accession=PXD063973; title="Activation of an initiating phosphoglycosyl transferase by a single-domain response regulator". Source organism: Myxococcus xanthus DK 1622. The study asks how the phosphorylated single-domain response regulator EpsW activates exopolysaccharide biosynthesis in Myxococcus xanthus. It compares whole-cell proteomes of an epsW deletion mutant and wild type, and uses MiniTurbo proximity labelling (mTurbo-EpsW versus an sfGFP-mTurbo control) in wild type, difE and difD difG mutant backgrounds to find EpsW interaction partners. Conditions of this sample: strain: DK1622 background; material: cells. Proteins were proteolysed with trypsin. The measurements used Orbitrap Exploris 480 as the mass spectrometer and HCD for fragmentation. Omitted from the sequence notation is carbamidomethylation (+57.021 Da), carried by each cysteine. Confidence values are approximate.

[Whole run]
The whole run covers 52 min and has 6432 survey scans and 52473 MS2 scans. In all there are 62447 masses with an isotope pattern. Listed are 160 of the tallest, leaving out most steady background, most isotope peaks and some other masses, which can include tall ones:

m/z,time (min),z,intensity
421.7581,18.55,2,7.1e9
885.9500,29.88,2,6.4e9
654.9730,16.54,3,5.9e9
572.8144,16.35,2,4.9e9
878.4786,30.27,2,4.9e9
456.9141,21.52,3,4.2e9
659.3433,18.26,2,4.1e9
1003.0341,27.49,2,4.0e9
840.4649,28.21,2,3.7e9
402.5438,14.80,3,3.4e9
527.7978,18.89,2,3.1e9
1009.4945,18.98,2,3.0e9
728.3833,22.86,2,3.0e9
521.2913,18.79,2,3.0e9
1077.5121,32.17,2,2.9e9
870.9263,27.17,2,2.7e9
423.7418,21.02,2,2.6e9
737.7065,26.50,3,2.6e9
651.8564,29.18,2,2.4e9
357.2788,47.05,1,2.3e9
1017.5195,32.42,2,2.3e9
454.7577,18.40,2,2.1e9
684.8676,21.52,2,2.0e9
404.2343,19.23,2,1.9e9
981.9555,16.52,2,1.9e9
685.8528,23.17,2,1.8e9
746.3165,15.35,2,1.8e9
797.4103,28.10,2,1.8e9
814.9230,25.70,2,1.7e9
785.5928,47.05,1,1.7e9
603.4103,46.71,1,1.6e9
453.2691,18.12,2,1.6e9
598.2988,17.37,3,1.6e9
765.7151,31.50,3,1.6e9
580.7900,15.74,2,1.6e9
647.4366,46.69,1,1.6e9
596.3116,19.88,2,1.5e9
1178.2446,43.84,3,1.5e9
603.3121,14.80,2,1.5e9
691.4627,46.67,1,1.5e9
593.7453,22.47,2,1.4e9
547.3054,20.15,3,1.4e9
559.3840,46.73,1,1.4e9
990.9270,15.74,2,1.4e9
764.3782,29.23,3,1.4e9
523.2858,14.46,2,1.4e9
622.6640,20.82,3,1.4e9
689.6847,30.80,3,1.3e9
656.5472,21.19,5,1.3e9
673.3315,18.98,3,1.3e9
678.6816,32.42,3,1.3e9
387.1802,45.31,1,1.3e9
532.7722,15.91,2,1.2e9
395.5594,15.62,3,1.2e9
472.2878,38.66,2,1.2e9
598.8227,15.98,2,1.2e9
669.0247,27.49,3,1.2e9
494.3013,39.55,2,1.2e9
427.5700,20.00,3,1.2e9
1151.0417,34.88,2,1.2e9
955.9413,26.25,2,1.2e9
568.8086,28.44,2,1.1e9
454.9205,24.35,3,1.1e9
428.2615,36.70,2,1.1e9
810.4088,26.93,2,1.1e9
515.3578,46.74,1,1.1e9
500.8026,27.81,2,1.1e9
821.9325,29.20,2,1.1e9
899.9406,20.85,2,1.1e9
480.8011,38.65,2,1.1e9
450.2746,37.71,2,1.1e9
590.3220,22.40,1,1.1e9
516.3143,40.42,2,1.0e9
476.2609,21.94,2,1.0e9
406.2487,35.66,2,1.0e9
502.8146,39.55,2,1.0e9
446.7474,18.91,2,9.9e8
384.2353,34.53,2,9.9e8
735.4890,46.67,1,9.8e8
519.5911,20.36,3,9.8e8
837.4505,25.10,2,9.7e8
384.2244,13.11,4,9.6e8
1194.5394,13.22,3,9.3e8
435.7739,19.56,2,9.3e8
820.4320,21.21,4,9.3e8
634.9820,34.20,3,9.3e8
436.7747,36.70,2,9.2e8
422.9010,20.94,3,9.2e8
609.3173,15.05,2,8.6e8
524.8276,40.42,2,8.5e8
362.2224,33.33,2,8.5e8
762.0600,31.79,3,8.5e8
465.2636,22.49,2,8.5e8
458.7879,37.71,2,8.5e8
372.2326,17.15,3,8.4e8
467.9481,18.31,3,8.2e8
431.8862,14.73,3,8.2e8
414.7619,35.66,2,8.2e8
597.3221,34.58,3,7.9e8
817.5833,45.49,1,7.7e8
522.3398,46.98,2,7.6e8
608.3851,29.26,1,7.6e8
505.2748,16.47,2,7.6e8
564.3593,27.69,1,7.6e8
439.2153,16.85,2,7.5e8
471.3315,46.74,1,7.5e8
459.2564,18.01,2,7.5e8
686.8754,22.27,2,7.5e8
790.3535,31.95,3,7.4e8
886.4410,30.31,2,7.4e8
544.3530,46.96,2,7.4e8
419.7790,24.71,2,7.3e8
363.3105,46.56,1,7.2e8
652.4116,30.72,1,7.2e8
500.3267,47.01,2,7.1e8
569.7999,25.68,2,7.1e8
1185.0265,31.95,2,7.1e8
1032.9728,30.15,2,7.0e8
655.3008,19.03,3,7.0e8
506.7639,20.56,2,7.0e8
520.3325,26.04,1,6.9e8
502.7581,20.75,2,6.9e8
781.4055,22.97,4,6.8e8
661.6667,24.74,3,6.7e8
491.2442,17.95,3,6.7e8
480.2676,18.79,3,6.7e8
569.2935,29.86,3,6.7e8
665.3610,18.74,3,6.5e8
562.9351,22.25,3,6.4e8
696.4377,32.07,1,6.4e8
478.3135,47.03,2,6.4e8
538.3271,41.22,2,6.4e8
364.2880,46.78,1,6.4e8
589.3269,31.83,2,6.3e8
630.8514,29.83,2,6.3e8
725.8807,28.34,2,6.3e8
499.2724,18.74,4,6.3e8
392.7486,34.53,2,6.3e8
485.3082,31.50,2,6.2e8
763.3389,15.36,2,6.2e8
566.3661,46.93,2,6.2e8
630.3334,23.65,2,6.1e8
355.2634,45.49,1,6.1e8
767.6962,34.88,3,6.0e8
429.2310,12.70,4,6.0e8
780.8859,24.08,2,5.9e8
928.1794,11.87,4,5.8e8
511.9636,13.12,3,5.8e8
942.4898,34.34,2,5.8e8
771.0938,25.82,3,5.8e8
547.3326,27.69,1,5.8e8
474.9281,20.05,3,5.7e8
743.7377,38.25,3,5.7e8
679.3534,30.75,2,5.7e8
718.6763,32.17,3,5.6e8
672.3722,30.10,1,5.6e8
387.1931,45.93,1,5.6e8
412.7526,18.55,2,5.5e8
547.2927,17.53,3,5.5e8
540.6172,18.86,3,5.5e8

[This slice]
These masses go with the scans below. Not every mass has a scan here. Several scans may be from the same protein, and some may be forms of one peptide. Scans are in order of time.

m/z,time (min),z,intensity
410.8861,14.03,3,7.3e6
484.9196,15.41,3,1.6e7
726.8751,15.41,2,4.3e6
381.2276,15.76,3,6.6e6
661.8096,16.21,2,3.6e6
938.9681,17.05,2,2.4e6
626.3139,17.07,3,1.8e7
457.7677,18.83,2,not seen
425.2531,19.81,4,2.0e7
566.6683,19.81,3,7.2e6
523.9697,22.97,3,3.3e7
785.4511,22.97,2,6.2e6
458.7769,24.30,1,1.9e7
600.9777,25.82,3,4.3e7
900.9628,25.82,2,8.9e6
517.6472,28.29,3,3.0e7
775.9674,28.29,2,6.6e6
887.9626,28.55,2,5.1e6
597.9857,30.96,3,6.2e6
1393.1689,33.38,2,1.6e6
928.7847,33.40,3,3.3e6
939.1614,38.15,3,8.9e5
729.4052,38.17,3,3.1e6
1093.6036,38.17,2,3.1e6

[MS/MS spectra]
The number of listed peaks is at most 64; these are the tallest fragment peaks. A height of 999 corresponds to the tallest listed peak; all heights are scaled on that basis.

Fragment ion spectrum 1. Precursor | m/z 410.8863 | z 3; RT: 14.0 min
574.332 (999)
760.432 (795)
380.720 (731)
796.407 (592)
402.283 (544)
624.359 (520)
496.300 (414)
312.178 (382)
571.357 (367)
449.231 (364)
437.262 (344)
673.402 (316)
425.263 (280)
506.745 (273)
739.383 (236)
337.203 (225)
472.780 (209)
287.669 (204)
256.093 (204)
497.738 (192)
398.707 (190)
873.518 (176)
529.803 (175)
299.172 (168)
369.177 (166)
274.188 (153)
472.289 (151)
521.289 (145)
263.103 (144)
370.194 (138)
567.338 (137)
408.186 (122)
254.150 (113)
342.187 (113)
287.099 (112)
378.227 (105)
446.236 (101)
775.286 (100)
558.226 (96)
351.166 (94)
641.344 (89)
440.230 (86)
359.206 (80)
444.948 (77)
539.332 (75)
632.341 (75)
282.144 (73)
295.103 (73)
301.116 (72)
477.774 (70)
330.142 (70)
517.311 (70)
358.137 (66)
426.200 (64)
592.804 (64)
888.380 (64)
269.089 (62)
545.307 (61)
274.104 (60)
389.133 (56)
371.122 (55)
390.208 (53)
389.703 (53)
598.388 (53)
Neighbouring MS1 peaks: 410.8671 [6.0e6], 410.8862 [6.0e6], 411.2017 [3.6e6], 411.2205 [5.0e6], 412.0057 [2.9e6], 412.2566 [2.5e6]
Proposed sequence: GDNALSVGDVRK, 99%
From: Biopolymer transport protein, ExbD/TolR family (MXAN_1447, Q1DCB9)
Explained peaks: y(3) (402.283) | y(4) (517.311) | y(5) (574.332) | y(5)^2 (287.669) | y(6) (673.402) | y(6)^2 (337.203) | y(7) (760.432) | y(7)^2 (380.720) | y(8) (873.518) | y(8)^2 (437.262) | y(9)^2 (472.780) | y(10)^2 (529.803) | b(3) (287.099) | b(4) (358.137) | y(10)-NH3^2 (521.289) | b(3)-H2O (269.089) | a(4) (330.142) | internal NAL (299.172) | internal DNA (301.116)
Probably mixed in: AFDTGDGAALHR, charge 3, m/z 410.87; its peaks: y(2) (312.178) | y(3) (425.263) | y(4) (496.300) | y(5) (567.338) | y(6) (624.359) | y(7) (739.383) | y(8) (796.407)

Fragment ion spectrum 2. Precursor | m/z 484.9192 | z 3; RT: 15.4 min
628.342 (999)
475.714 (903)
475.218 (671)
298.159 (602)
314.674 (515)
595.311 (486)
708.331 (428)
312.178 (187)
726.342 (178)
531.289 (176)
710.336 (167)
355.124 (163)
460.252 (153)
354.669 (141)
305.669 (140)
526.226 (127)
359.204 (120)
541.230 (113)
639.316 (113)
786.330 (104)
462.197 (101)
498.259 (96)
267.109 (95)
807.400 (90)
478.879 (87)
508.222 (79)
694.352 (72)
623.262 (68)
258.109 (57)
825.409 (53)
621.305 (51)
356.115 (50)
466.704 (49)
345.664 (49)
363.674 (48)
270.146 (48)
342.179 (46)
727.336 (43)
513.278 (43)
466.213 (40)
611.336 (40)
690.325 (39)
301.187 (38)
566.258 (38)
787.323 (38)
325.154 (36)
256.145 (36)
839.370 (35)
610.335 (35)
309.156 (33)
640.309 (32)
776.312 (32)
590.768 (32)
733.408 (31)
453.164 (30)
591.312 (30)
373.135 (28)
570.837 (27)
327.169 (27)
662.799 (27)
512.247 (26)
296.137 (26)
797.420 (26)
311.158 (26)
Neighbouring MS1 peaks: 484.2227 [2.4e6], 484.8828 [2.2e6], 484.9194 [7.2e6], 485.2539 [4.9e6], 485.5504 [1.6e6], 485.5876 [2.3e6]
Proposed sequence: HETGTLSVPATPSR, 99%
From: Iron compound ABC transporter, periplasmic iron compound-binding protein (MXAN_6000, Q1CZN8)
Explained peaks: y(3) (359.204) | y(4) (460.252) | y(5) (531.289) | y(6) (628.342) | y(6)^2 (314.674) | b(2) (267.109) | b(5) (526.226) | b(6) (639.316) | b(7) (726.342) | b(7)^2 (363.674) | b(8) (825.409) | y(3)-NH3 (342.179) | y(5)-H2O (513.278) | y(6)-H2O (610.335) | y(6)-H2O^2 (305.669) | y(8)-NH3 (797.420) | b(6)-H2O (621.305) | b(7)-H2O (708.331) | b(7)-H2O^2 (354.669) | b(8)-H2O (807.400) | internal PAT (270.146)

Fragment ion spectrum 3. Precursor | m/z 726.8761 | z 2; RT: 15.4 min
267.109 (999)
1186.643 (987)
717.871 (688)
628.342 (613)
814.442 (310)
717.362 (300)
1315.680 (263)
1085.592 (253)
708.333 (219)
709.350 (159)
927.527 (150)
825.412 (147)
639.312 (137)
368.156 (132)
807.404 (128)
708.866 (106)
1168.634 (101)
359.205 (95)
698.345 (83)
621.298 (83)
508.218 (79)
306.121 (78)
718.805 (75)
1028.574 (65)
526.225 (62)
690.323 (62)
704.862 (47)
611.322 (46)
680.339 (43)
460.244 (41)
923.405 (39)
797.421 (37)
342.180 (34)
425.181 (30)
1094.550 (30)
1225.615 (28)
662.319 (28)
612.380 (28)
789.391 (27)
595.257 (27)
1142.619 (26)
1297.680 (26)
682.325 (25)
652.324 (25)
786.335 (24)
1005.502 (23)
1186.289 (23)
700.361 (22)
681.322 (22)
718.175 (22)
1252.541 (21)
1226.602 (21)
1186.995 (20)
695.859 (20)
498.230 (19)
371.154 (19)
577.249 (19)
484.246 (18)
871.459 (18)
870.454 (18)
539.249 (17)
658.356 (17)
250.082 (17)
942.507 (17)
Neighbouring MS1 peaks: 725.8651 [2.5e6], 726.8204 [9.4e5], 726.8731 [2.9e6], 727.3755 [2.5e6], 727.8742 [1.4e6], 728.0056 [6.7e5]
Same neutral mass as scan 2, at another charge and at about the same time. The peaks in common include that scan's b(2), b(5), b(6), b(8), y(3) and y(6).
Proposed sequence: HETGTLSVPATPSR, 99%
From: Iron compound ABC transporter, periplasmic iron compound-binding protein (MXAN_6000, Q1CZN8)
Explained peaks: y(3) (359.205) | y(6) (628.342) | y(8) (814.442) | y(9) (927.527) | y(10) (1028.574) | y(11) (1085.592) | y(12) (1186.643) | y(13) (1315.680) | b(2) (267.109) | b(3) (368.156) | b(4) (425.181) | b(5) (526.225) | b(6) (639.312) | b(8) (825.412) | b(11) (1094.550) | y(3)-NH3 (342.180) | y(8)-NH3 (797.421) | y(12)-H2O (1168.634) | y(13)-H2O (1297.680) | b(5)-H2O (508.218) | b(6)-H2O (621.298) | b(7)-H2O (708.333) | b(8)-H2O (807.404) | a(5) (498.230) | precursor-H2O^2 (717.871)

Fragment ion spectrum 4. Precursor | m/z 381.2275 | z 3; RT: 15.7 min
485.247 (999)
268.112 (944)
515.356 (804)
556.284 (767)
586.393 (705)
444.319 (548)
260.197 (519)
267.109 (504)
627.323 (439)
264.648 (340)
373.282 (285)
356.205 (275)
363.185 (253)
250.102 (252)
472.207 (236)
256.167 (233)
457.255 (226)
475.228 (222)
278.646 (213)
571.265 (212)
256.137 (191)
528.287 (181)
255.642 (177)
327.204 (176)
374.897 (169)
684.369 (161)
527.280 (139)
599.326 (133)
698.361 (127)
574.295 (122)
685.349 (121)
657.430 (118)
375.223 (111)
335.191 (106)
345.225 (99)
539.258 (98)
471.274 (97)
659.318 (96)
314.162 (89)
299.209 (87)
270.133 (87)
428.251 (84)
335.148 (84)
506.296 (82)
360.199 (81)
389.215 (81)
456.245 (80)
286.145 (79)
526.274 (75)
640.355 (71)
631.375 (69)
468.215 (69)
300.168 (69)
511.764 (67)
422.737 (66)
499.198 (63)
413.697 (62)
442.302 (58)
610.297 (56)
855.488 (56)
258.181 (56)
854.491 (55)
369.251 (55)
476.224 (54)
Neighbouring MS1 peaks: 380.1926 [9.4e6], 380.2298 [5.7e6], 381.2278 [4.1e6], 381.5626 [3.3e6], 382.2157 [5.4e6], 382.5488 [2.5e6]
Proposed sequence: ARQEAAAALLK, 99%
From: Iron compound ABC transporter, periplasmic iron compound-binding protein (MXAN_6000, Q1CZN8)
Explained peaks: y(2) (260.197) | y(3) (373.282) | y(4) (444.319) | y(5) (515.356) | y(5)^2 (258.181) | y(6) (586.393) | y(7) (657.430) | b(3) (356.205) | b(4) (485.247) | b(5) (556.284) | b(5)^2 (278.646) | b(6) (627.323) | b(6)^2 (314.162) | b(7) (698.361) | b(5)-NH3 (539.258) | b(5)-NH3^2 (270.133) | b(6)-NH3 (610.297) | a(4) (457.255) | a(5) (528.287) | a(6) (599.326) | precursor-H2O^3 (375.223) | internal AAL (256.167) | internal AAAL (327.204) | internal AALL (369.251)
Probably mixed in: KLSIEVDNAR, charge 3, m/z 382.22; its peaks: y(3) (360.199) | b(4) (442.302) | y(4) (475.228) | y(5) (574.295)

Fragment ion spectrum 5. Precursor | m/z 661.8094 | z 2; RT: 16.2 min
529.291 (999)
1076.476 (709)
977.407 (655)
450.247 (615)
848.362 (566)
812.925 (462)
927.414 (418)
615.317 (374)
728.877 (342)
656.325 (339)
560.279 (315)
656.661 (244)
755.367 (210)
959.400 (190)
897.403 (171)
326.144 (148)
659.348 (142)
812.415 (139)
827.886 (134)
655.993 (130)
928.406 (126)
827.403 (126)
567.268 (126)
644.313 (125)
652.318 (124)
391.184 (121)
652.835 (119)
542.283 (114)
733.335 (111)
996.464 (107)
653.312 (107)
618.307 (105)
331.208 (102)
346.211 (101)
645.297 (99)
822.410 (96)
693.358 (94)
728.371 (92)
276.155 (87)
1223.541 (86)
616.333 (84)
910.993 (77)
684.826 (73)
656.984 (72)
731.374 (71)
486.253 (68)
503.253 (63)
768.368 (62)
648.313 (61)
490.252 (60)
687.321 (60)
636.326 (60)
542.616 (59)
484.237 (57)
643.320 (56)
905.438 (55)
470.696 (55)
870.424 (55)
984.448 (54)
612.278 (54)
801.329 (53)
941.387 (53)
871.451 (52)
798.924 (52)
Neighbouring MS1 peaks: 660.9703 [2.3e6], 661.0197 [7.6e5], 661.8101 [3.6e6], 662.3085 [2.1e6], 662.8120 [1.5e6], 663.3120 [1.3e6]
Proposed sequence: VFVEN[Deamidated]DQVDEK, 99%
From: Biopolymer transport protein, ExbD/TolR family (MXAN_1447, Q1DCB9)
Explained peaks: y(2) (276.155) | y(3) (391.184) | y(4) (490.252) | y(5) (618.307) | y(6) (733.335) | y(7) (848.362) | y(8) (977.407) | y(9) (1076.476) | y(10) (1223.541) | y(10)^2 (612.278) | b(3) (346.211) | y(8)-H2O (959.400)

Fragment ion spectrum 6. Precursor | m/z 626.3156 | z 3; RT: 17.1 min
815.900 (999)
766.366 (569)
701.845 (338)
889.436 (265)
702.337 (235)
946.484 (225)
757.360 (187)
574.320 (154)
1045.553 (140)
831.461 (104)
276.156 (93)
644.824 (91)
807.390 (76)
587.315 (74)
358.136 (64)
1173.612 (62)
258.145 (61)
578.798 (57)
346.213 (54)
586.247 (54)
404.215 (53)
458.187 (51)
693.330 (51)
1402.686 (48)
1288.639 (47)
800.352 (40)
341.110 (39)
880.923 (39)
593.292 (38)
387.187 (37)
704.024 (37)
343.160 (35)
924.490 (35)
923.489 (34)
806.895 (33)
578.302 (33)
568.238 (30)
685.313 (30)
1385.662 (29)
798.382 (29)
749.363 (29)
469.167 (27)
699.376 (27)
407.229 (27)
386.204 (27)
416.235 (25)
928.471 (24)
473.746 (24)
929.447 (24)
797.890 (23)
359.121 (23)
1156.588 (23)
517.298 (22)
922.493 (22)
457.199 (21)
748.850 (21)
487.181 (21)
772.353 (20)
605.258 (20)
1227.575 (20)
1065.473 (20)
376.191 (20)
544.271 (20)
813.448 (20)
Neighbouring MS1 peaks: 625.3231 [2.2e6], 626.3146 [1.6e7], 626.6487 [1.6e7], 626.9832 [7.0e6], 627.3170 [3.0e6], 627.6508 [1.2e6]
Against scan 5, this peptide measures about 554.32 Da heavier. Shared peaks include scan 5's b(3) and y(2). Shifted by that mass, divided by the ion's charge: scan 5's y(7) to 1402.686 (y(12) here), y(10)^2 to 889.436 (y(15)^2 here).
Proposed sequence: VFVENDQVDEKGLQEK, 99%
From: Biopolymer transport protein, ExbD/TolR family (MXAN_1447, Q1DCB9)
Explained peaks: y(2) (276.156) | y(3) (404.215) | y(4) (517.298) | y(5) (574.320) | y(7) (831.461) | y(7)^2 (416.235) | y(8) (946.484) | y(8)^2 (473.746) | y(9) (1045.553) | y(10) (1173.612) | y(10)^2 (587.315) | y(11) (1288.639) | y(11)^2 (644.824) | y(12) (1402.686) | y(12)^2 (701.845) | y(13)^2 (766.366) | y(14)^2 (815.900) | y(14)^3 (544.271) | y(15)^2 (889.436) | y(15)^3 (593.292) | b(3) (346.213) | y(2)-H2O (258.145) | y(3)-H2O (386.204) | y(3)-NH3 (387.187) | y(7)-H2O (813.448) | y(7)-H2O^2 (407.229) | y(8)-H2O (928.471) | y(10)-NH3 (1156.588) | y(10)-H2O^2 (578.302) | y(10)-NH3^2 (578.798) | y(12)-NH3 (1385.662) | y(12)-NH3^2 (693.330) | y(13)-H2O^2 (757.360) | y(14)-H2O^2 (806.895) | y(14)-NH3^2 (807.390) | y(15)-NH3^2 (880.923) | internal END-H2O (341.110) | internal VEN (343.160) | internal NDQ (358.136) | internal END (359.121) | internal VEND (458.187) | internal ENDQ (487.181)

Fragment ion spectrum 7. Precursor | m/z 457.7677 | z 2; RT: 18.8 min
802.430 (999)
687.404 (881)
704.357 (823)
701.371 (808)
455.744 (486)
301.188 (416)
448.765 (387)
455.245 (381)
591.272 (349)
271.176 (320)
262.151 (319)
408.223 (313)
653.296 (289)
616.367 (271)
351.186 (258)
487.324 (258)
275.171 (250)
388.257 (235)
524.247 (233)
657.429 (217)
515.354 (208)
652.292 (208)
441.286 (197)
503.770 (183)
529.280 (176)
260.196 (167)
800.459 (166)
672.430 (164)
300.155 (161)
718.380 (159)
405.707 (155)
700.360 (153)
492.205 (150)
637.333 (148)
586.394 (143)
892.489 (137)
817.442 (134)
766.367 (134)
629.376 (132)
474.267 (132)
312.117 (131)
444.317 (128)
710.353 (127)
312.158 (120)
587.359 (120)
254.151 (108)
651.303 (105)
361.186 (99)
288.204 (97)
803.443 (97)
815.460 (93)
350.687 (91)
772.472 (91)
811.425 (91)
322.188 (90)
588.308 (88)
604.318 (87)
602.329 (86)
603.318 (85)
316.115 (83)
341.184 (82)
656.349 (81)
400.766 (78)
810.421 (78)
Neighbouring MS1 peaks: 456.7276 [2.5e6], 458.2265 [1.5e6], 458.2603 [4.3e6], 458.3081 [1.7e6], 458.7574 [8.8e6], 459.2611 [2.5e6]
Relative to scan 4, the neutral mass is about 227.14 Da lighter. Shared peaks include scan 4's y(2), y(4), y(5), y(6) and y(7).
Proposed sequence: QEAAAALLK, 90%
From: Iron compound ABC transporter, periplasmic iron compound-binding protein (MXAN_6000, Q1CZN8)
Explained peaks: y(2) (260.196) | y(4) (444.317) | y(5) (515.354) | y(6) (586.394) | y(7) (657.429) | b(3)-NH3 (312.117) | b(6)-H2O (524.247) | b(7)-H2O (637.333) | precursor-H2O^2 (448.765)
Probably mixed in: VLLVDDSR, charge 2, m/z 458.76; its peaks: y(2) (262.151) | y(4) (492.205) | y(5) (591.272) | y(6) (704.357) | y(7) (817.442)

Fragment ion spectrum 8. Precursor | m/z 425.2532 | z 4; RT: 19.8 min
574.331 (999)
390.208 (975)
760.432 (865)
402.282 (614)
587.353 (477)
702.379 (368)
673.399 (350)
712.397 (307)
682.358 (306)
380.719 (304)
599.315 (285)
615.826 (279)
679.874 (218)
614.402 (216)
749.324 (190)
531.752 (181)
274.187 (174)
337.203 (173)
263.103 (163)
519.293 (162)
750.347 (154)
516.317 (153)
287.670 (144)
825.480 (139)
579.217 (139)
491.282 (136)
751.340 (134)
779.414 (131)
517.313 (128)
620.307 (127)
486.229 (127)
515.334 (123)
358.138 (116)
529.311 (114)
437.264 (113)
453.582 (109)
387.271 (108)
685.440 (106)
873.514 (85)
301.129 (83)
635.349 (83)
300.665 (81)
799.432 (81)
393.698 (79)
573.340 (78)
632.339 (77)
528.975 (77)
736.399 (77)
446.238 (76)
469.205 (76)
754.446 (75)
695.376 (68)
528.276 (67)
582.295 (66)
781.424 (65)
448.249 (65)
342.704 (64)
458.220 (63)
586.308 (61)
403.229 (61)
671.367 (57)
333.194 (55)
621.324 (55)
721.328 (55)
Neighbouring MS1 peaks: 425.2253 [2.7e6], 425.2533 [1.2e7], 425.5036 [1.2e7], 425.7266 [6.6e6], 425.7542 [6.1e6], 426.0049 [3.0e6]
Against scan 1, this peptide measures about 467.35 Da heavier. Shared peaks include scan 1's y(5), y(5)^2, y(6), y(6)^2, y(7), y(7)^2, y(8) and y(8)^2. Moved by the same mass: that scan's b(3) to 754.446 (b(7) here), b(4) to 825.480 (b(8) here).
Proposed sequence: ILLKGDNALSVGDVRK, 99%
From: Biopolymer transport protein, ExbD/TolR family (MXAN_1447, Q1DCB9)
Explained peaks: y(3) (402.282) | y(4) (517.313) | y(5) (574.331) | y(5)^2 (287.670) | y(6) (673.399) | y(6)^2 (337.203) | y(7) (760.432) | y(7)^2 (380.719) | y(8) (873.514) | y(8)^2 (437.264) | y(12)^2 (615.826) | y(13)^2 (679.874) | y(13)^3 (453.582) | y(14)^3 (491.282) | y(15)^3 (528.975) | b(7) (754.446) | b(8) (825.480) | internal GDNA (358.138) | y(15)^3 isotope (529.311)

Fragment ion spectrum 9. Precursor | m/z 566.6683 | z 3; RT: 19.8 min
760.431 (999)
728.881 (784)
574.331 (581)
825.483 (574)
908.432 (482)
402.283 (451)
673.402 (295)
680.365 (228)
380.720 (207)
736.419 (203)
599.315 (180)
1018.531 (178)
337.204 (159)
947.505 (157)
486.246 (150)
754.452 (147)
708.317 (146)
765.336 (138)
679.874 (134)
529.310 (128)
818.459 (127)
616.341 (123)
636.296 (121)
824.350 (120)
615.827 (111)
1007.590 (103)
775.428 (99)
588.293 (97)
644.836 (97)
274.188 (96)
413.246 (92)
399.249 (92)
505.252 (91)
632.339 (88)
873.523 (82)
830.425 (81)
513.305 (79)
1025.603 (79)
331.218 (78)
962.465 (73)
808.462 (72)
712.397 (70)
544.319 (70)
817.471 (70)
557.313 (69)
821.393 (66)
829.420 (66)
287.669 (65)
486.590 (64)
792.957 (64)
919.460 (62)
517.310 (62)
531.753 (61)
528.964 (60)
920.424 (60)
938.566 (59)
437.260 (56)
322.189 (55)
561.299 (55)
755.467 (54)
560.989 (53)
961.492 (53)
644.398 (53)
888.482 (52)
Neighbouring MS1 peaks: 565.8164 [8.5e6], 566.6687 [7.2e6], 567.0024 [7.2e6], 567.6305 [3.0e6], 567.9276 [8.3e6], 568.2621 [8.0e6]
Same neutral mass as scan 8, at another charge and at about the same time. Shared peaks include that scan's y(6), y(6)^2, y(7), y(7)^2, y(8), y(8)^2, y(12)^2 and y(13)^2.
Proposed sequence: ILLKGDNALSVGDVRK, 99%
From: Biopolymer transport protein, ExbD/TolR family (MXAN_1447, Q1DCB9)
Explained peaks: y(3) (402.283) | y(4) (517.310) | y(5) (574.331) | y(5)^2 (287.669) | y(6) (673.402) | y(6)^2 (337.204) | y(7) (760.431) | y(7)^2 (380.720) | y(8) (873.523) | y(8)^2 (437.260) | y(12)^2 (615.827) | y(13)^2 (679.874) | y(14)^2 (736.419) | y(15)^2 (792.957) | b(7) (754.452) | b(8) (825.483) | b(8)^2 (413.246) | b(9) (938.566) | b(10) (1025.603) | b(10)^2 (513.305) | b(8)-NH3 (808.462) | b(10)-H2O (1007.590) | precursor-NH3^3 (560.989)

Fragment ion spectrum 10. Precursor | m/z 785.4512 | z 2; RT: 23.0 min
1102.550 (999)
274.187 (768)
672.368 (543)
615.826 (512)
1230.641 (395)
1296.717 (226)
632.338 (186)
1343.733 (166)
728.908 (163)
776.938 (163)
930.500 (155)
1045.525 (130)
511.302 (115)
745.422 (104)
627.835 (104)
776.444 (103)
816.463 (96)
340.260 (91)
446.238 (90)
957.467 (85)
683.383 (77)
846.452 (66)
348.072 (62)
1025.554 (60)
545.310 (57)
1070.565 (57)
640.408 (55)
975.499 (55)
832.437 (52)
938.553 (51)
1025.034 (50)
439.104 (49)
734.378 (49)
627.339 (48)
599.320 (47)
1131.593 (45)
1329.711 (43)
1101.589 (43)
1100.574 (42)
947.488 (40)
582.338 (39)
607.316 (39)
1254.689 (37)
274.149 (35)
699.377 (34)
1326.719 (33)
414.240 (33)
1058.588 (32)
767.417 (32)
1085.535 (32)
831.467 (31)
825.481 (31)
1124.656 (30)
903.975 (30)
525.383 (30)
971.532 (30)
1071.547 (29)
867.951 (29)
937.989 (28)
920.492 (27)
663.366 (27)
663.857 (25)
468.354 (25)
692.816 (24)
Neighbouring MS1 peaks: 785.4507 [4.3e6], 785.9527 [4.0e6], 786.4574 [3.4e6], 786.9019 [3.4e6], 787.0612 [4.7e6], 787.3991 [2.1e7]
Against scan 9, the neutral mass is about 128.10 Da lighter. Recurring here: scan 9's b(8) and b(9). Moved by the same mass: scan 9's y(3) to 274.187 (y(2) here), y(5) to 446.238 (y(4) here), y(6) to 545.310 (y(5) here), y(7) to 632.338 (y(6) here), y(8) to 745.422 (y(7) here).
Proposed sequence: ILLKGDNALSVGDVR, 99%
From: Biopolymer transport protein, ExbD/TolR family (MXAN_1447, Q1DCB9)
Explained peaks: y(2) (274.187) | y(4) (446.238) | y(5) (545.310) | y(6) (632.338) | y(7) (745.422) | y(8) (816.463) | y(9) (930.500) | y(10) (1045.525) | y(11) (1102.550) | y(12) (1230.641) | y(12)^2 (615.826) | y(13) (1343.733) | y(13)^2 (672.368) | y(14)^2 (728.908) | b(3) (340.260) | b(4) (468.354) | b(5) (525.383) | b(6) (640.408) | b(8) (825.481) | b(9) (938.553) | b(11) (1124.656) | b(13) (1296.717) | y(11)-NH3 (1085.535) | y(12)-NH3^2 (607.316) | y(13)-NH3 (1326.719) | y(13)-H2O^2 (663.366) | y(13)-NH3^2 (663.857) | b(12)-H2O^2 (582.338) | precursor-H2O^2 (776.444) | precursor-NH3^2 (776.938)

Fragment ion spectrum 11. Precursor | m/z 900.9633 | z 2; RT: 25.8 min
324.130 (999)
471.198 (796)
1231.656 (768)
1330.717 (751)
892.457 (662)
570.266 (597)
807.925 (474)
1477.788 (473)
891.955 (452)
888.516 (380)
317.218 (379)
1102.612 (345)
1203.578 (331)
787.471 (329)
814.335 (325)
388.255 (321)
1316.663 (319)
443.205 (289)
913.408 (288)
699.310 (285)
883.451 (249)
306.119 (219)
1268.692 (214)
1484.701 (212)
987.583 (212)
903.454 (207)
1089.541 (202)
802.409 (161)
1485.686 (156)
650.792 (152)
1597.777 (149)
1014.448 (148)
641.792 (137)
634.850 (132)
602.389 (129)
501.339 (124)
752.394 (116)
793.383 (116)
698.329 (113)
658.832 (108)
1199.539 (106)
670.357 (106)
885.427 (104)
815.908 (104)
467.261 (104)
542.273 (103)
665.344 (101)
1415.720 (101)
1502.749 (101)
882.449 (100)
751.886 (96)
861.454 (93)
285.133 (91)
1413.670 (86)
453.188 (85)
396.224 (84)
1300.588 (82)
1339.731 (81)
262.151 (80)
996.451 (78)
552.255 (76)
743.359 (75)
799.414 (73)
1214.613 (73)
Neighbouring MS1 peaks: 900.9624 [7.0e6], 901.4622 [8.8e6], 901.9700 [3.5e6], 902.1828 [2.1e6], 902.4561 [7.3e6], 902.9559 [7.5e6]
Proposed sequence: ADHFVEDVTGQTLALGK, 99%
From: Iron compound ABC transporter, periplasmic iron compound-binding protein (MXAN_6000, Q1CZN8)
Explained peaks: y(3) (317.218) | y(4) (388.255) | y(5) (501.339) | y(6) (602.389) | y(8) (787.471) | y(9) (888.516) | y(10) (987.583) | y(11) (1102.612) | y(12) (1231.656) | y(13) (1330.717) | y(14) (1477.788) | y(15)^2 (807.925) | b(3) (324.130) | b(4) (471.198) | b(5) (570.266) | b(6) (699.310) | b(7) (814.335) | b(8) (913.408) | b(9) (1014.448) | b(11) (1199.539) | b(12) (1300.588) | b(12)^2 (650.792) | b(13) (1413.670) | b(14) (1484.701) | b(15) (1597.777) | y(12)-NH3 (1214.613) | y(15)-NH3^2 (799.414) | b(3)-H2O (306.119) | b(4)-H2O (453.188) | b(5)-H2O (552.255) | b(9)-H2O (996.451) | b(12)-H2O^2 (641.792) | b(13)-H2O^2 (698.329) | a(4) (443.205) | a(5) (542.273) | precursor-H2O^2 (891.955) | precursor-NH3^2 (892.457) | internal HF (285.133)

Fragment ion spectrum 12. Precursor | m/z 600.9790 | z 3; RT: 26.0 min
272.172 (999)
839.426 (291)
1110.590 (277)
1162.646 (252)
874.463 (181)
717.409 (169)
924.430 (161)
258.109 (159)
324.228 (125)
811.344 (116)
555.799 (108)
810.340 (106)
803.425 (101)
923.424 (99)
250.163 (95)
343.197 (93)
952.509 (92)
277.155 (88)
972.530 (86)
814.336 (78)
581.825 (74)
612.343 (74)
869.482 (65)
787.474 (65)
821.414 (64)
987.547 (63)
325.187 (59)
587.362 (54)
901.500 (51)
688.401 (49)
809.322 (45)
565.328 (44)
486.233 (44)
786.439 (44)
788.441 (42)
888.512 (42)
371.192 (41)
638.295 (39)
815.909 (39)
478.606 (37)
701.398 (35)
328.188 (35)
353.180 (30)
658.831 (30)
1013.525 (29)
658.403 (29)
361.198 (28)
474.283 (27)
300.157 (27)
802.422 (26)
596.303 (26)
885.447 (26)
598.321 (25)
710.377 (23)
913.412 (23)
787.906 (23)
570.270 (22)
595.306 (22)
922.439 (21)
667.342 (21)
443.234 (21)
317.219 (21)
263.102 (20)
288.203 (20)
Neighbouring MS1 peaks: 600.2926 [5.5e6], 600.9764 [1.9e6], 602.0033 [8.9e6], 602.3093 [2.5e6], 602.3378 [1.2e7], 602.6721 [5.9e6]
The same neutral mass as scan 11, at another charge and at about the same time. Shared peaks include that scan's b(5), b(7), b(8), y(3), y(8) and y(9).
Proposed sequence: ADHFVEDVTGQTLALGK, 90%
From: Iron compound ABC transporter, periplasmic iron compound-binding protein (MXAN_6000, Q1CZN8)
Explained peaks: y(3) (317.219) | y(8) (787.474) | y(9) (888.512) | b(5) (570.270) | b(7) (814.336) | b(8) (913.412) | precursor-NH3^3 (595.306)
Probably mixed in: DVIADTGIELR, charge 2, m/z 601.33; its peaks: y(2) (288.203) | b(3) (328.188) | y(6) (688.401) | y(7) (803.425) | y(8) (874.463) | y(9) (987.547)

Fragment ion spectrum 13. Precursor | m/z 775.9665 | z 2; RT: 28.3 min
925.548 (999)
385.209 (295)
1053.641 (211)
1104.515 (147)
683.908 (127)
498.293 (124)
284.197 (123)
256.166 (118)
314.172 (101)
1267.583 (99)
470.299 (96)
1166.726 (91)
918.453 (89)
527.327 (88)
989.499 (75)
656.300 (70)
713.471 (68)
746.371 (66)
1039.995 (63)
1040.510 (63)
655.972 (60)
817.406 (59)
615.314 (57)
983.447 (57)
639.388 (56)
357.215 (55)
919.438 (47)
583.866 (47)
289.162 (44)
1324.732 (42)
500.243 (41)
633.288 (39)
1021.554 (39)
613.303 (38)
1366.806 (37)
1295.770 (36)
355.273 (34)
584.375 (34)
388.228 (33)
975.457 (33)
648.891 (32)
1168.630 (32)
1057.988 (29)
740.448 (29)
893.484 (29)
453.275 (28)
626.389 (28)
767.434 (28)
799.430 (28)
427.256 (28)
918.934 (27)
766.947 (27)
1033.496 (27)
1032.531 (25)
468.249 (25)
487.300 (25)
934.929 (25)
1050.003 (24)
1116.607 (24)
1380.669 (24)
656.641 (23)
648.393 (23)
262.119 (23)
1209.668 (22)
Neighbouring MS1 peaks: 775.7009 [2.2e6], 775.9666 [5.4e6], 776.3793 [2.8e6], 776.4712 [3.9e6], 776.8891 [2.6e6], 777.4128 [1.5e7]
Proposed sequence: ALAELKPDLIVVGGR, 99%
From: Iron compound ABC transporter, periplasmic iron compound-binding protein (MXAN_6000, Q1CZN8)
Explained peaks: y(3) (289.162) | y(4) (388.228) | y(5) (487.300) | y(7) (713.471) | y(9) (925.548) | y(10) (1053.641) | y(10)^2 (527.327) | y(11) (1166.726) | y(11)^2 (583.866) | y(12) (1295.770) | y(12)^2 (648.393) | y(13) (1366.806) | y(13)^2 (683.908) | y(14)^2 (740.448) | b(3) (256.166) | b(4) (385.209) | b(5) (498.293) | b(6) (626.389) | y(12)-H2O^2 (639.388) | a(4) (357.215) | a(5) (470.299) | internal LAE (314.172) | internal LAEL (427.256) | y(12)^2 isotope (648.891)
Probably mixed in: GILYDATALEEAER, charge 2, m/z 775.89; its peaks: b(3) (284.197) | y(5) (633.288) | y(6) (746.371) | y(7) (817.406) | y(8) (918.453) | y(10) (1104.515) | y(11) (1267.583) | y(12) (1380.669)

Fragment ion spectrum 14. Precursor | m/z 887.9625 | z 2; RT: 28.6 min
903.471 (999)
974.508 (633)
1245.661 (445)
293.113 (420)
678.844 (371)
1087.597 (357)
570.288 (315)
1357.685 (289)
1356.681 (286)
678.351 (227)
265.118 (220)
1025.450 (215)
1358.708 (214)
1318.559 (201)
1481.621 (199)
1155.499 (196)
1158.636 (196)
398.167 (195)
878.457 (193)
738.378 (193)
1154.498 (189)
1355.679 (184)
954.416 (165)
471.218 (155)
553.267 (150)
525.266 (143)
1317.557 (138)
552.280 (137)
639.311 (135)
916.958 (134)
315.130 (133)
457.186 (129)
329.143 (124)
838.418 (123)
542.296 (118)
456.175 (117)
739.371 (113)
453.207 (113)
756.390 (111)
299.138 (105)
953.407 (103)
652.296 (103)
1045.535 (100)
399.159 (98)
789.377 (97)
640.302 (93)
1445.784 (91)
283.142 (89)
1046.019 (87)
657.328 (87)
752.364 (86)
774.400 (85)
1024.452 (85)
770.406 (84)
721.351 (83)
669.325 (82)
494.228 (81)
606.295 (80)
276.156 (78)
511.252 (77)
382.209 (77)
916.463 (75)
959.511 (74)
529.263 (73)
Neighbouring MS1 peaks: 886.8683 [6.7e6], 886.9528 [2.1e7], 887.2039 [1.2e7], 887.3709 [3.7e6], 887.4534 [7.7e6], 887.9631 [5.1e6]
Proposed sequence: QAESLSALAPTVNMSVR via the M+1 peak, 90%
From: Iron compound ABC transporter, periplasmic iron compound-binding protein (MXAN_6000, Q1CZN8)
Explained peaks: y(5) (606.295) | y(8) (903.471) | y(9) (974.508) | y(10) (1087.597) | y(11) (1158.636) | y(12) (1245.661) | y(14) (1445.784) | b(3) (329.143) | b(5) (529.263) | y(7)-NH3 (789.377) | b(4)-H2O (398.167) | b(4)-NH3 (399.159) | b(5)-H2O (511.252) | b(7)-H2O (669.325) | precursor-H2O^2 (878.457)

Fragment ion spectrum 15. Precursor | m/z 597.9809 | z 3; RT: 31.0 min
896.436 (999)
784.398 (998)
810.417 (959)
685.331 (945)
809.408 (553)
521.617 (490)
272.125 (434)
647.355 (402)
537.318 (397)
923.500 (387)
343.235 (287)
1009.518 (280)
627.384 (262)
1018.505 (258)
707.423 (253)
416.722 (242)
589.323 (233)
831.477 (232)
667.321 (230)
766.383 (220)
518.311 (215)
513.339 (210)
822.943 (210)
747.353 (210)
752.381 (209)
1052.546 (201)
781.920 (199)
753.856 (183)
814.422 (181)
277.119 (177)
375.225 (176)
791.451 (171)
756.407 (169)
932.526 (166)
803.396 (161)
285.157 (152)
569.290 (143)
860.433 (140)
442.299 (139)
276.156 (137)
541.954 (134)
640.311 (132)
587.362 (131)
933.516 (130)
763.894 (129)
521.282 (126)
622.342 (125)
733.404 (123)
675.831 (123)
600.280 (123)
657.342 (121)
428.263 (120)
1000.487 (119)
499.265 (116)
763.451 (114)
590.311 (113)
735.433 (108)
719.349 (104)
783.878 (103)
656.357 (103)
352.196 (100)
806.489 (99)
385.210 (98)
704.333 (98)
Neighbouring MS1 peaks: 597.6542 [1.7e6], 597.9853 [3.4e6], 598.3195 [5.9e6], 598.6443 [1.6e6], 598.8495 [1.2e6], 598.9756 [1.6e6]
Proposed sequence: FGYLHELTGFNAVVPK, 90%
From: Iron compound ABC transporter, periplasmic iron compound-binding protein (MXAN_6000, Q1CZN8)
Explained peaks: y(3) (343.235) | y(4) (442.299) | y(5) (513.339) | y(6) (627.384) | y(8) (831.477) | y(9) (932.526) | y(12)^2 (656.357) | y(15)^2 (822.943) | b(6) (747.353) | b(7) (860.433) | b(9) (1018.505) | b(11)^2 (640.311) | b(12)^2 (675.831) | y(12)-H2O^2 (647.355) | b(9)-H2O (1000.487) | b(12)-NH3^2 (667.321) | b(14)-NH3^2 (766.383) | b(15)-H2O^2 (814.422) | a(6) (719.349) | internal NAV (285.157)
Probably mixed in: HTIFGEVLSGYDVVEK, charge 3, m/z 598.31; its peaks: y(2) (276.156) | b(3) (352.196) | y(3) (375.225) | b(4) (499.265) | y(5) (589.323) | b(6) (685.331) | y(6) (752.381) | b(7) (784.398) | y(7) (809.408) | y(8) (896.436) | y(9) (1009.518)

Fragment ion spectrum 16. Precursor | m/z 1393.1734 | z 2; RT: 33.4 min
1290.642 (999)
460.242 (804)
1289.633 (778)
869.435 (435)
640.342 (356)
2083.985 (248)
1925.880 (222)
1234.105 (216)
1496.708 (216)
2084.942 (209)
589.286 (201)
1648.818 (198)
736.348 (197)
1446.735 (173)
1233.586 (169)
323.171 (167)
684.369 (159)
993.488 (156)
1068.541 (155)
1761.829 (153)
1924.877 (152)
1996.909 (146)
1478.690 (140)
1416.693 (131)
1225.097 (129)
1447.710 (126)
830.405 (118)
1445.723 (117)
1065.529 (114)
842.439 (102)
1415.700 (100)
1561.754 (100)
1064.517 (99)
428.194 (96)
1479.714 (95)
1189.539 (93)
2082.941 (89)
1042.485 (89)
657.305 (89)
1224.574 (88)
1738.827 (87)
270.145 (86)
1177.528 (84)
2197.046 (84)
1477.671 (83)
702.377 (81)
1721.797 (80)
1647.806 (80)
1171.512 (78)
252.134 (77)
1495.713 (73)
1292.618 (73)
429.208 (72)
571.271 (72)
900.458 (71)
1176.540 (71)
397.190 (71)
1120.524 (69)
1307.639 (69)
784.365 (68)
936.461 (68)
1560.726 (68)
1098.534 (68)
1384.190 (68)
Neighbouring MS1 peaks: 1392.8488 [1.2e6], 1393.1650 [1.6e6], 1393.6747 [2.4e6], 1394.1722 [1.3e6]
Proposed sequence: ATFPATLSAYNSN[Deamidated]GVPQAGSLFEPDTK via the M+1 peak, 90%
From: Iron compound ABC transporter, periplasmic iron compound-binding protein (MXAN_6000, Q1CZN8)
Explained peaks: y(4) (460.242) | y(5) (589.286) | y(6) (736.348) | y(8) (936.461) | y(9) (993.488) | y(10) (1064.517) | y(12) (1289.633) | y(14) (1445.723) | y(15) (1560.726) | y(16) (1647.806) | y(17) (1761.829) | y(18) (1924.877) | y(20) (2082.941) | y(21)^2 (1098.534) | b(7) (702.377) | b(12) (1224.574) | b(15) (1495.713) | y(5)-H2O (571.271) | b(7)-H2O (684.369) | b(9)-H2O (842.439) | b(11)-NH3 (1120.524) | b(15)-H2O (1477.671) | b(15)-NH3 (1478.690) | internal PAT-H2O (252.134) | internal PAT (270.145) | y(10) isotope (1065.529) | y(12) isotope (1290.642) | y(14) isotope (1446.735) | b(15) isotope (1496.708) | y(16) isotope (1648.818) | y(18) isotope (1925.880)

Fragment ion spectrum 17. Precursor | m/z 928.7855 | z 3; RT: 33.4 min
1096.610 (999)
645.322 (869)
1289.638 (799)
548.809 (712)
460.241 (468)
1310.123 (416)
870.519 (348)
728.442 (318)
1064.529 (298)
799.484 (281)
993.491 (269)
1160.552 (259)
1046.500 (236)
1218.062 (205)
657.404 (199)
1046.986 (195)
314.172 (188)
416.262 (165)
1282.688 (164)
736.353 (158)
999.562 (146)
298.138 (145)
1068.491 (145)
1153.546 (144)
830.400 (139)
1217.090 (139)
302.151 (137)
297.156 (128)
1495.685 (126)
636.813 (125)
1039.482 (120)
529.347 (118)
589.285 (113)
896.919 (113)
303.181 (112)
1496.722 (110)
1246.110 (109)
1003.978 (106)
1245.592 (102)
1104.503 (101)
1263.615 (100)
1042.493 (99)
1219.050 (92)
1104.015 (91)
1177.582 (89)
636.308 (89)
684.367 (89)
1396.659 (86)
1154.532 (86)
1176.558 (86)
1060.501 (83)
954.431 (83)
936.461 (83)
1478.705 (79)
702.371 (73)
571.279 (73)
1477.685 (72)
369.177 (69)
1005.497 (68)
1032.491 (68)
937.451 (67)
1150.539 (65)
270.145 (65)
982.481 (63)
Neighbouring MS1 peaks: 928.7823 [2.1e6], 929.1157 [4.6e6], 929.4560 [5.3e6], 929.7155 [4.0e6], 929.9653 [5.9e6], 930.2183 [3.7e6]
Proposed sequence: ATFPATLSAYNSN[Deamidated]GVPQAGSLFEPDTK, 75%; or ATFPATLSAYN[Deamidated]SNGVPQAGSLFEPDTK, 15%
From: Iron compound ABC transporter, periplasmic iron compound-binding protein (MXAN_6000, Q1CZN8)
Explained peaks (top candidate): y(4) (460.241) | y(5) (589.285) | y(6) (736.353) | y(8) (936.461) | y(9) (993.491) | y(10) (1064.529) | y(12) (1289.638) | y(12)^2 (645.322) | y(12)-NH3^2 (636.813) | y(18)-NH3^2 (954.431) | b(3)-H2O (302.151) | b(7)-H2O (684.367) | b(10)-H2O (1005.497) | b(15)-H2O (1477.685) | internal PAT (270.145) | internal PQA (297.156) | internal N[Deamidated]GVP (369.177)

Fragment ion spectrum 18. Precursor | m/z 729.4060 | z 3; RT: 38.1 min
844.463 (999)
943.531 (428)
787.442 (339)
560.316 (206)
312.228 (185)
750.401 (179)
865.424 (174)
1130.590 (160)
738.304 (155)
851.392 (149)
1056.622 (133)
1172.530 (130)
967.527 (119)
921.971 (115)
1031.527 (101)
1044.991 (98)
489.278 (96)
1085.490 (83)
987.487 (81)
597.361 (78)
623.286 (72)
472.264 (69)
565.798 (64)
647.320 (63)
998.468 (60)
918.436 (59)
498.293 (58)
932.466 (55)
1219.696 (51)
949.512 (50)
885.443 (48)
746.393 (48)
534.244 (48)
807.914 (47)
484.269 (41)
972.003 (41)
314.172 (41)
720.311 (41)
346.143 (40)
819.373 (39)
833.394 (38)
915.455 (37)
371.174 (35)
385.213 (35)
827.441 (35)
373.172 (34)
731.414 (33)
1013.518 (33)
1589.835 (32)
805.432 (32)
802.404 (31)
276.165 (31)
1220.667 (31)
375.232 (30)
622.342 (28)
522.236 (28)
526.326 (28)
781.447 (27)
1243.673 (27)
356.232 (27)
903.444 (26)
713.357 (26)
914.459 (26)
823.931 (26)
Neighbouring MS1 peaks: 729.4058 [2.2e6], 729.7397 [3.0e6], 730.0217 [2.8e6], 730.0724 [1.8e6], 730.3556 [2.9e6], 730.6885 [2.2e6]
Proposed sequence: VIVVDAPSWYIVGGGIANVTR, 99%
From: Iron compound ABC transporter, periplasmic iron compound-binding protein (MXAN_6000, Q1CZN8)
Explained peaks: y(2) (276.165) | y(3) (375.232) | y(4) (489.278) | y(5) (560.316) | y(8) (787.442) | y(9) (844.463) | y(10) (943.531) | y(10)^2 (472.264) | y(11) (1056.622) | y(15) (1589.835) | b(3) (312.228) | b(5) (526.326) | b(6) (597.361) | b(8) (781.447) | b(9) (967.527) | b(10) (1130.590) | b(11) (1243.673) | y(9)-NH3 (827.441) | b(9)-H2O (949.512) | internal VVD (314.172) | internal PSW (371.174) | internal PSWYI (647.320)
Probably mixed in: TAEALSSAATLSSFLDTTMDR, charge 3, m/z 730.02; its peaks: b(4) (373.172) | y(4) (522.236) | y(5) (623.286) | y(6) (738.304) | y(7) (851.392) | b(10) (903.444) | y(8) (998.468) | y(9) (1085.490) | y(10) (1172.530)

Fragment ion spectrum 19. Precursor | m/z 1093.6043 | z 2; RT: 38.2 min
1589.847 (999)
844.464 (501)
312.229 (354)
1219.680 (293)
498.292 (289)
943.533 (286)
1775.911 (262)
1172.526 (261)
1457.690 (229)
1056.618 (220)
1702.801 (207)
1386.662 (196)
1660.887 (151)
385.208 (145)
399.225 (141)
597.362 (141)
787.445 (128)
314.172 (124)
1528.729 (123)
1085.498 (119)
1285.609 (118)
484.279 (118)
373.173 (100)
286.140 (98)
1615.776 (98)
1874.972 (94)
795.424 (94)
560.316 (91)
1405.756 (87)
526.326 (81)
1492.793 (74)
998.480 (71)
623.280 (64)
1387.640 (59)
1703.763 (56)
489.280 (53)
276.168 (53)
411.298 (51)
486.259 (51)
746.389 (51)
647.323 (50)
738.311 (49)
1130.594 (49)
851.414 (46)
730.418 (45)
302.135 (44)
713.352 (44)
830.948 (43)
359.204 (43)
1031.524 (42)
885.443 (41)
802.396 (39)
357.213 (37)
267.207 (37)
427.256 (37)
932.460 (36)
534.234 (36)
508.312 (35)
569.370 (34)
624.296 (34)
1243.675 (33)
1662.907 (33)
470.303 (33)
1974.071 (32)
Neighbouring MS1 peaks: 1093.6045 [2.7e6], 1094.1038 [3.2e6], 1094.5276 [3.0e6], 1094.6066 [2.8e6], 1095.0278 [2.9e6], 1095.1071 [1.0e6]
Same neutral mass as scan 18, in a different charge state and at about the same time. Shared peaks include scan 18's y(2), y(4), y(5), y(8), y(9), y(10), y(11) and y(15).
Proposed sequence: VIVVDAPSWYIVGGGIANVTR, 99%
From: Iron compound ABC transporter, periplasmic iron compound-binding protein (MXAN_6000, Q1CZN8)
Explained peaks: y(2) (276.168) | y(4) (489.280) | y(5) (560.316) | y(7) (730.418) | y(8) (787.445) | y(9) (844.464) | y(10) (943.533) | y(11) (1056.618) | y(12) (1219.680) | y(13) (1405.756) | y(14) (1492.793) | y(15) (1589.847) | y(15)^2 (795.424) | y(16) (1660.887) | y(16)^2 (830.948) | y(17) (1775.911) | y(18) (1874.972) | y(19) (1974.071) | b(3) (312.229) | b(4) (411.298) | b(5) (526.326) | b(6) (597.362) | b(10) (1130.594) | b(11) (1243.675) | b(5)-H2O (508.312) | a(6) (569.370) | internal VDA (286.140) | internal VVD (314.172) | internal VVDA (385.208) | internal IVVD (427.256) | internal PSWY (534.234) | internal PSWYI (647.323) | internal PSWYIV (746.389)
Probably mixed in: TAEALSSAATLSSFLDTTMDR, charge 2, m/z 1094.53; its peaks: b(3) (302.135) | b(4) (373.173) | b(5) (486.259) | y(5) (623.280) | y(6) (738.311) | b(9) (802.396) | y(9) (1085.498) | y(10) (1172.526) | y(11) (1285.609) | y(12) (1386.662) | y(13) (1457.690) | y(14) (1528.729) | y(15) (1615.776) | y(16) (1702.801)

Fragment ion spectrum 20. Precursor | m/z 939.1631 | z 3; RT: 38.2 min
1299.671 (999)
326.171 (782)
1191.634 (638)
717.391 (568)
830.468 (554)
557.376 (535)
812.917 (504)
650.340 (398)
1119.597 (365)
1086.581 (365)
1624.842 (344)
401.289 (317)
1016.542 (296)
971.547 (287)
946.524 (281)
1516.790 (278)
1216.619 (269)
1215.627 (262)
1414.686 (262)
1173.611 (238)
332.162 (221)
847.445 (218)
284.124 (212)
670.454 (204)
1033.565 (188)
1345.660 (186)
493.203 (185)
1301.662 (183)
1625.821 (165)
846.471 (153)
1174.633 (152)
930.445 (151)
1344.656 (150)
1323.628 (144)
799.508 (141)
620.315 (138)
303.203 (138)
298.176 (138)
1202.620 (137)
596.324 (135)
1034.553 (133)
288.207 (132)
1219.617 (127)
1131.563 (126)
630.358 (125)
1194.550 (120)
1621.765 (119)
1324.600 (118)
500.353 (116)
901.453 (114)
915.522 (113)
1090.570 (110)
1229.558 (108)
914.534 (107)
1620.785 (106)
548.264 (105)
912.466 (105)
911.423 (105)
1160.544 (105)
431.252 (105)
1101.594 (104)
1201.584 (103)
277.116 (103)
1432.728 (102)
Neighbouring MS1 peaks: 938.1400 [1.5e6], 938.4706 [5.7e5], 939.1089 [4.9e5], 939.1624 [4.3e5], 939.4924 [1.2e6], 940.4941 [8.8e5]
Proposed sequence: SPLPGPVAQVSGTPLDPDAWLSQAQGVK, 90%
From: NAD dependent epimerase/dehydratase family protein (MXAN_1674, Q1DBP7)
Explained peaks: y(3) (303.203) | y(6) (630.358) | y(7) (717.391) | y(8) (830.468) | y(9) (1016.542) | y(11) (1202.620) | y(12) (1299.671) | y(12)^2 (650.340) | y(13) (1414.686) | y(15) (1624.842) | y(15)^2 (812.917) | b(3) (298.176) | b(10) (946.524) | b(11) (1033.565) | b(12) (1090.570) | b(13) (1191.634) | b(16) (1516.790) | b(13)-H2O (1173.611) | b(13)-NH3 (1174.633) | internal PDA (284.124) | internal PLD (326.171)

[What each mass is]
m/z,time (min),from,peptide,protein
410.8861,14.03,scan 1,GDNALSVGDVRK,"Biopolymer transport protein, ExbD/TolR family (Q1DCB9)"
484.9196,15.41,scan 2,HETGTLSVPATPSR,"Iron compound ABC transporter, periplasmic iron compound-binding protein (Q1CZN8)"
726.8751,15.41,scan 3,HETGTLSVPATPSR,"Iron compound ABC transporter, periplasmic iron compound-binding protein (Q1CZN8)"
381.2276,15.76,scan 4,ARQEAAAALLK,"Iron compound ABC transporter, periplasmic iron compound-binding protein (Q1CZN8)"
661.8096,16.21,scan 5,VFVEN[Deamidated]DQVDEK,"Biopolymer transport protein, ExbD/TolR family (Q1DCB9)"
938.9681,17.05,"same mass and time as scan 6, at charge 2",VFVENDQVDEKGLQEK,"Biopolymer transport protein, ExbD/TolR family (Q1DCB9)"
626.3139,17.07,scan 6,VFVENDQVDEKGLQEK,"Biopolymer transport protein, ExbD/TolR family (Q1DCB9)"
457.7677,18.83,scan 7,QEAAAALLK,"Iron compound ABC transporter, periplasmic iron compound-binding protein (Q1CZN8)"
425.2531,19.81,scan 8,ILLKGDNALSVGDVRK,"Biopolymer transport protein, ExbD/TolR family (Q1DCB9)"
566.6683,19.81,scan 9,ILLKGDNALSVGDVRK,"Biopolymer transport protein, ExbD/TolR family (Q1DCB9)"
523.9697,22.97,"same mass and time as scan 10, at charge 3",ILLKGDNALSVGDVR,"Biopolymer transport protein, ExbD/TolR family (Q1DCB9)"
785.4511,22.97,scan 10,ILLKGDNALSVGDVR,"Biopolymer transport protein, ExbD/TolR family (Q1DCB9)"
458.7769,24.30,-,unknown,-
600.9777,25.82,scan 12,ADHFVEDVTGQTLALGK,"Iron compound ABC transporter, periplasmic iron compound-binding protein (Q1CZN8)"
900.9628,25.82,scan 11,ADHFVEDVTGQTLALGK,"Iron compound ABC transporter, periplasmic iron compound-binding protein (Q1CZN8)"
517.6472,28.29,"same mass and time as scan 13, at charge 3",ALAELKPDLIVVGGR,"Iron compound ABC transporter, periplasmic iron compound-binding protein (Q1CZN8)"
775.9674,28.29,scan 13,ALAELKPDLIVVGGR,"Iron compound ABC transporter, periplasmic iron compound-binding protein (Q1CZN8)"
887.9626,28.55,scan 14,QAESLSALAPTVNMSVR via the M+1 peak,"Iron compound ABC transporter, periplasmic iron compound-binding protein (Q1CZN8)"
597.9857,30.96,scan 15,FGYLHELTGFNAVVPK,"Iron compound ABC transporter, periplasmic iron compound-binding protein (Q1CZN8)"
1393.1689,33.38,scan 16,ATFPATLSAYNSN[Deamidated]GVPQAGSLFEPDTK via the M+1 peak,"Iron compound ABC transporter, periplasmic iron compound-binding protein (Q1CZN8)"
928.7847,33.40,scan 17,ATFPATLSAYNSN[Deamidated]GVPQAGSLFEPDTK (uncertain),"Iron compound ABC transporter, periplasmic iron compound-binding protein (Q1CZN8)"
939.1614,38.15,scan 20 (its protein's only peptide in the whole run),SPLPGPVAQVSGTPLDPDAWLSQAQGVK,NAD dependent epimerase/dehydratase family protein (Q1DBP7) (rests on one peptide)
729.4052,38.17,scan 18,VIVVDAPSWYIVGGGIANVTR,"Iron compound ABC transporter, periplasmic iron compound-binding protein (Q1CZN8)"
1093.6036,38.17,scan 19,VIVVDAPSWYIVGGGIANVTR,"Iron compound ABC transporter, periplasmic iron compound-binding protein (Q1CZN8)"

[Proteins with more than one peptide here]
- Scans 1, 5, 6, 8, 9 and 10: 5 peptides of Biopolymer transport protein, ExbD/TolR family (MXAN_1447, Q1DCB9). These scans cover residues 74-89 and 102-117 of its 138 residues.
- Scans 2, 3, 4, 7, 11, 12, 13, 14, 15, 16, 17, 18 and 19: 9 peptides of Iron compound ABC transporter, periplasmic iron compound-binding protein (MXAN_6000, Q1CZN8). These scans cover residues 30-43, 68-109, 113-146, 196-211, 230-240 and 287-307 of its 318 residues.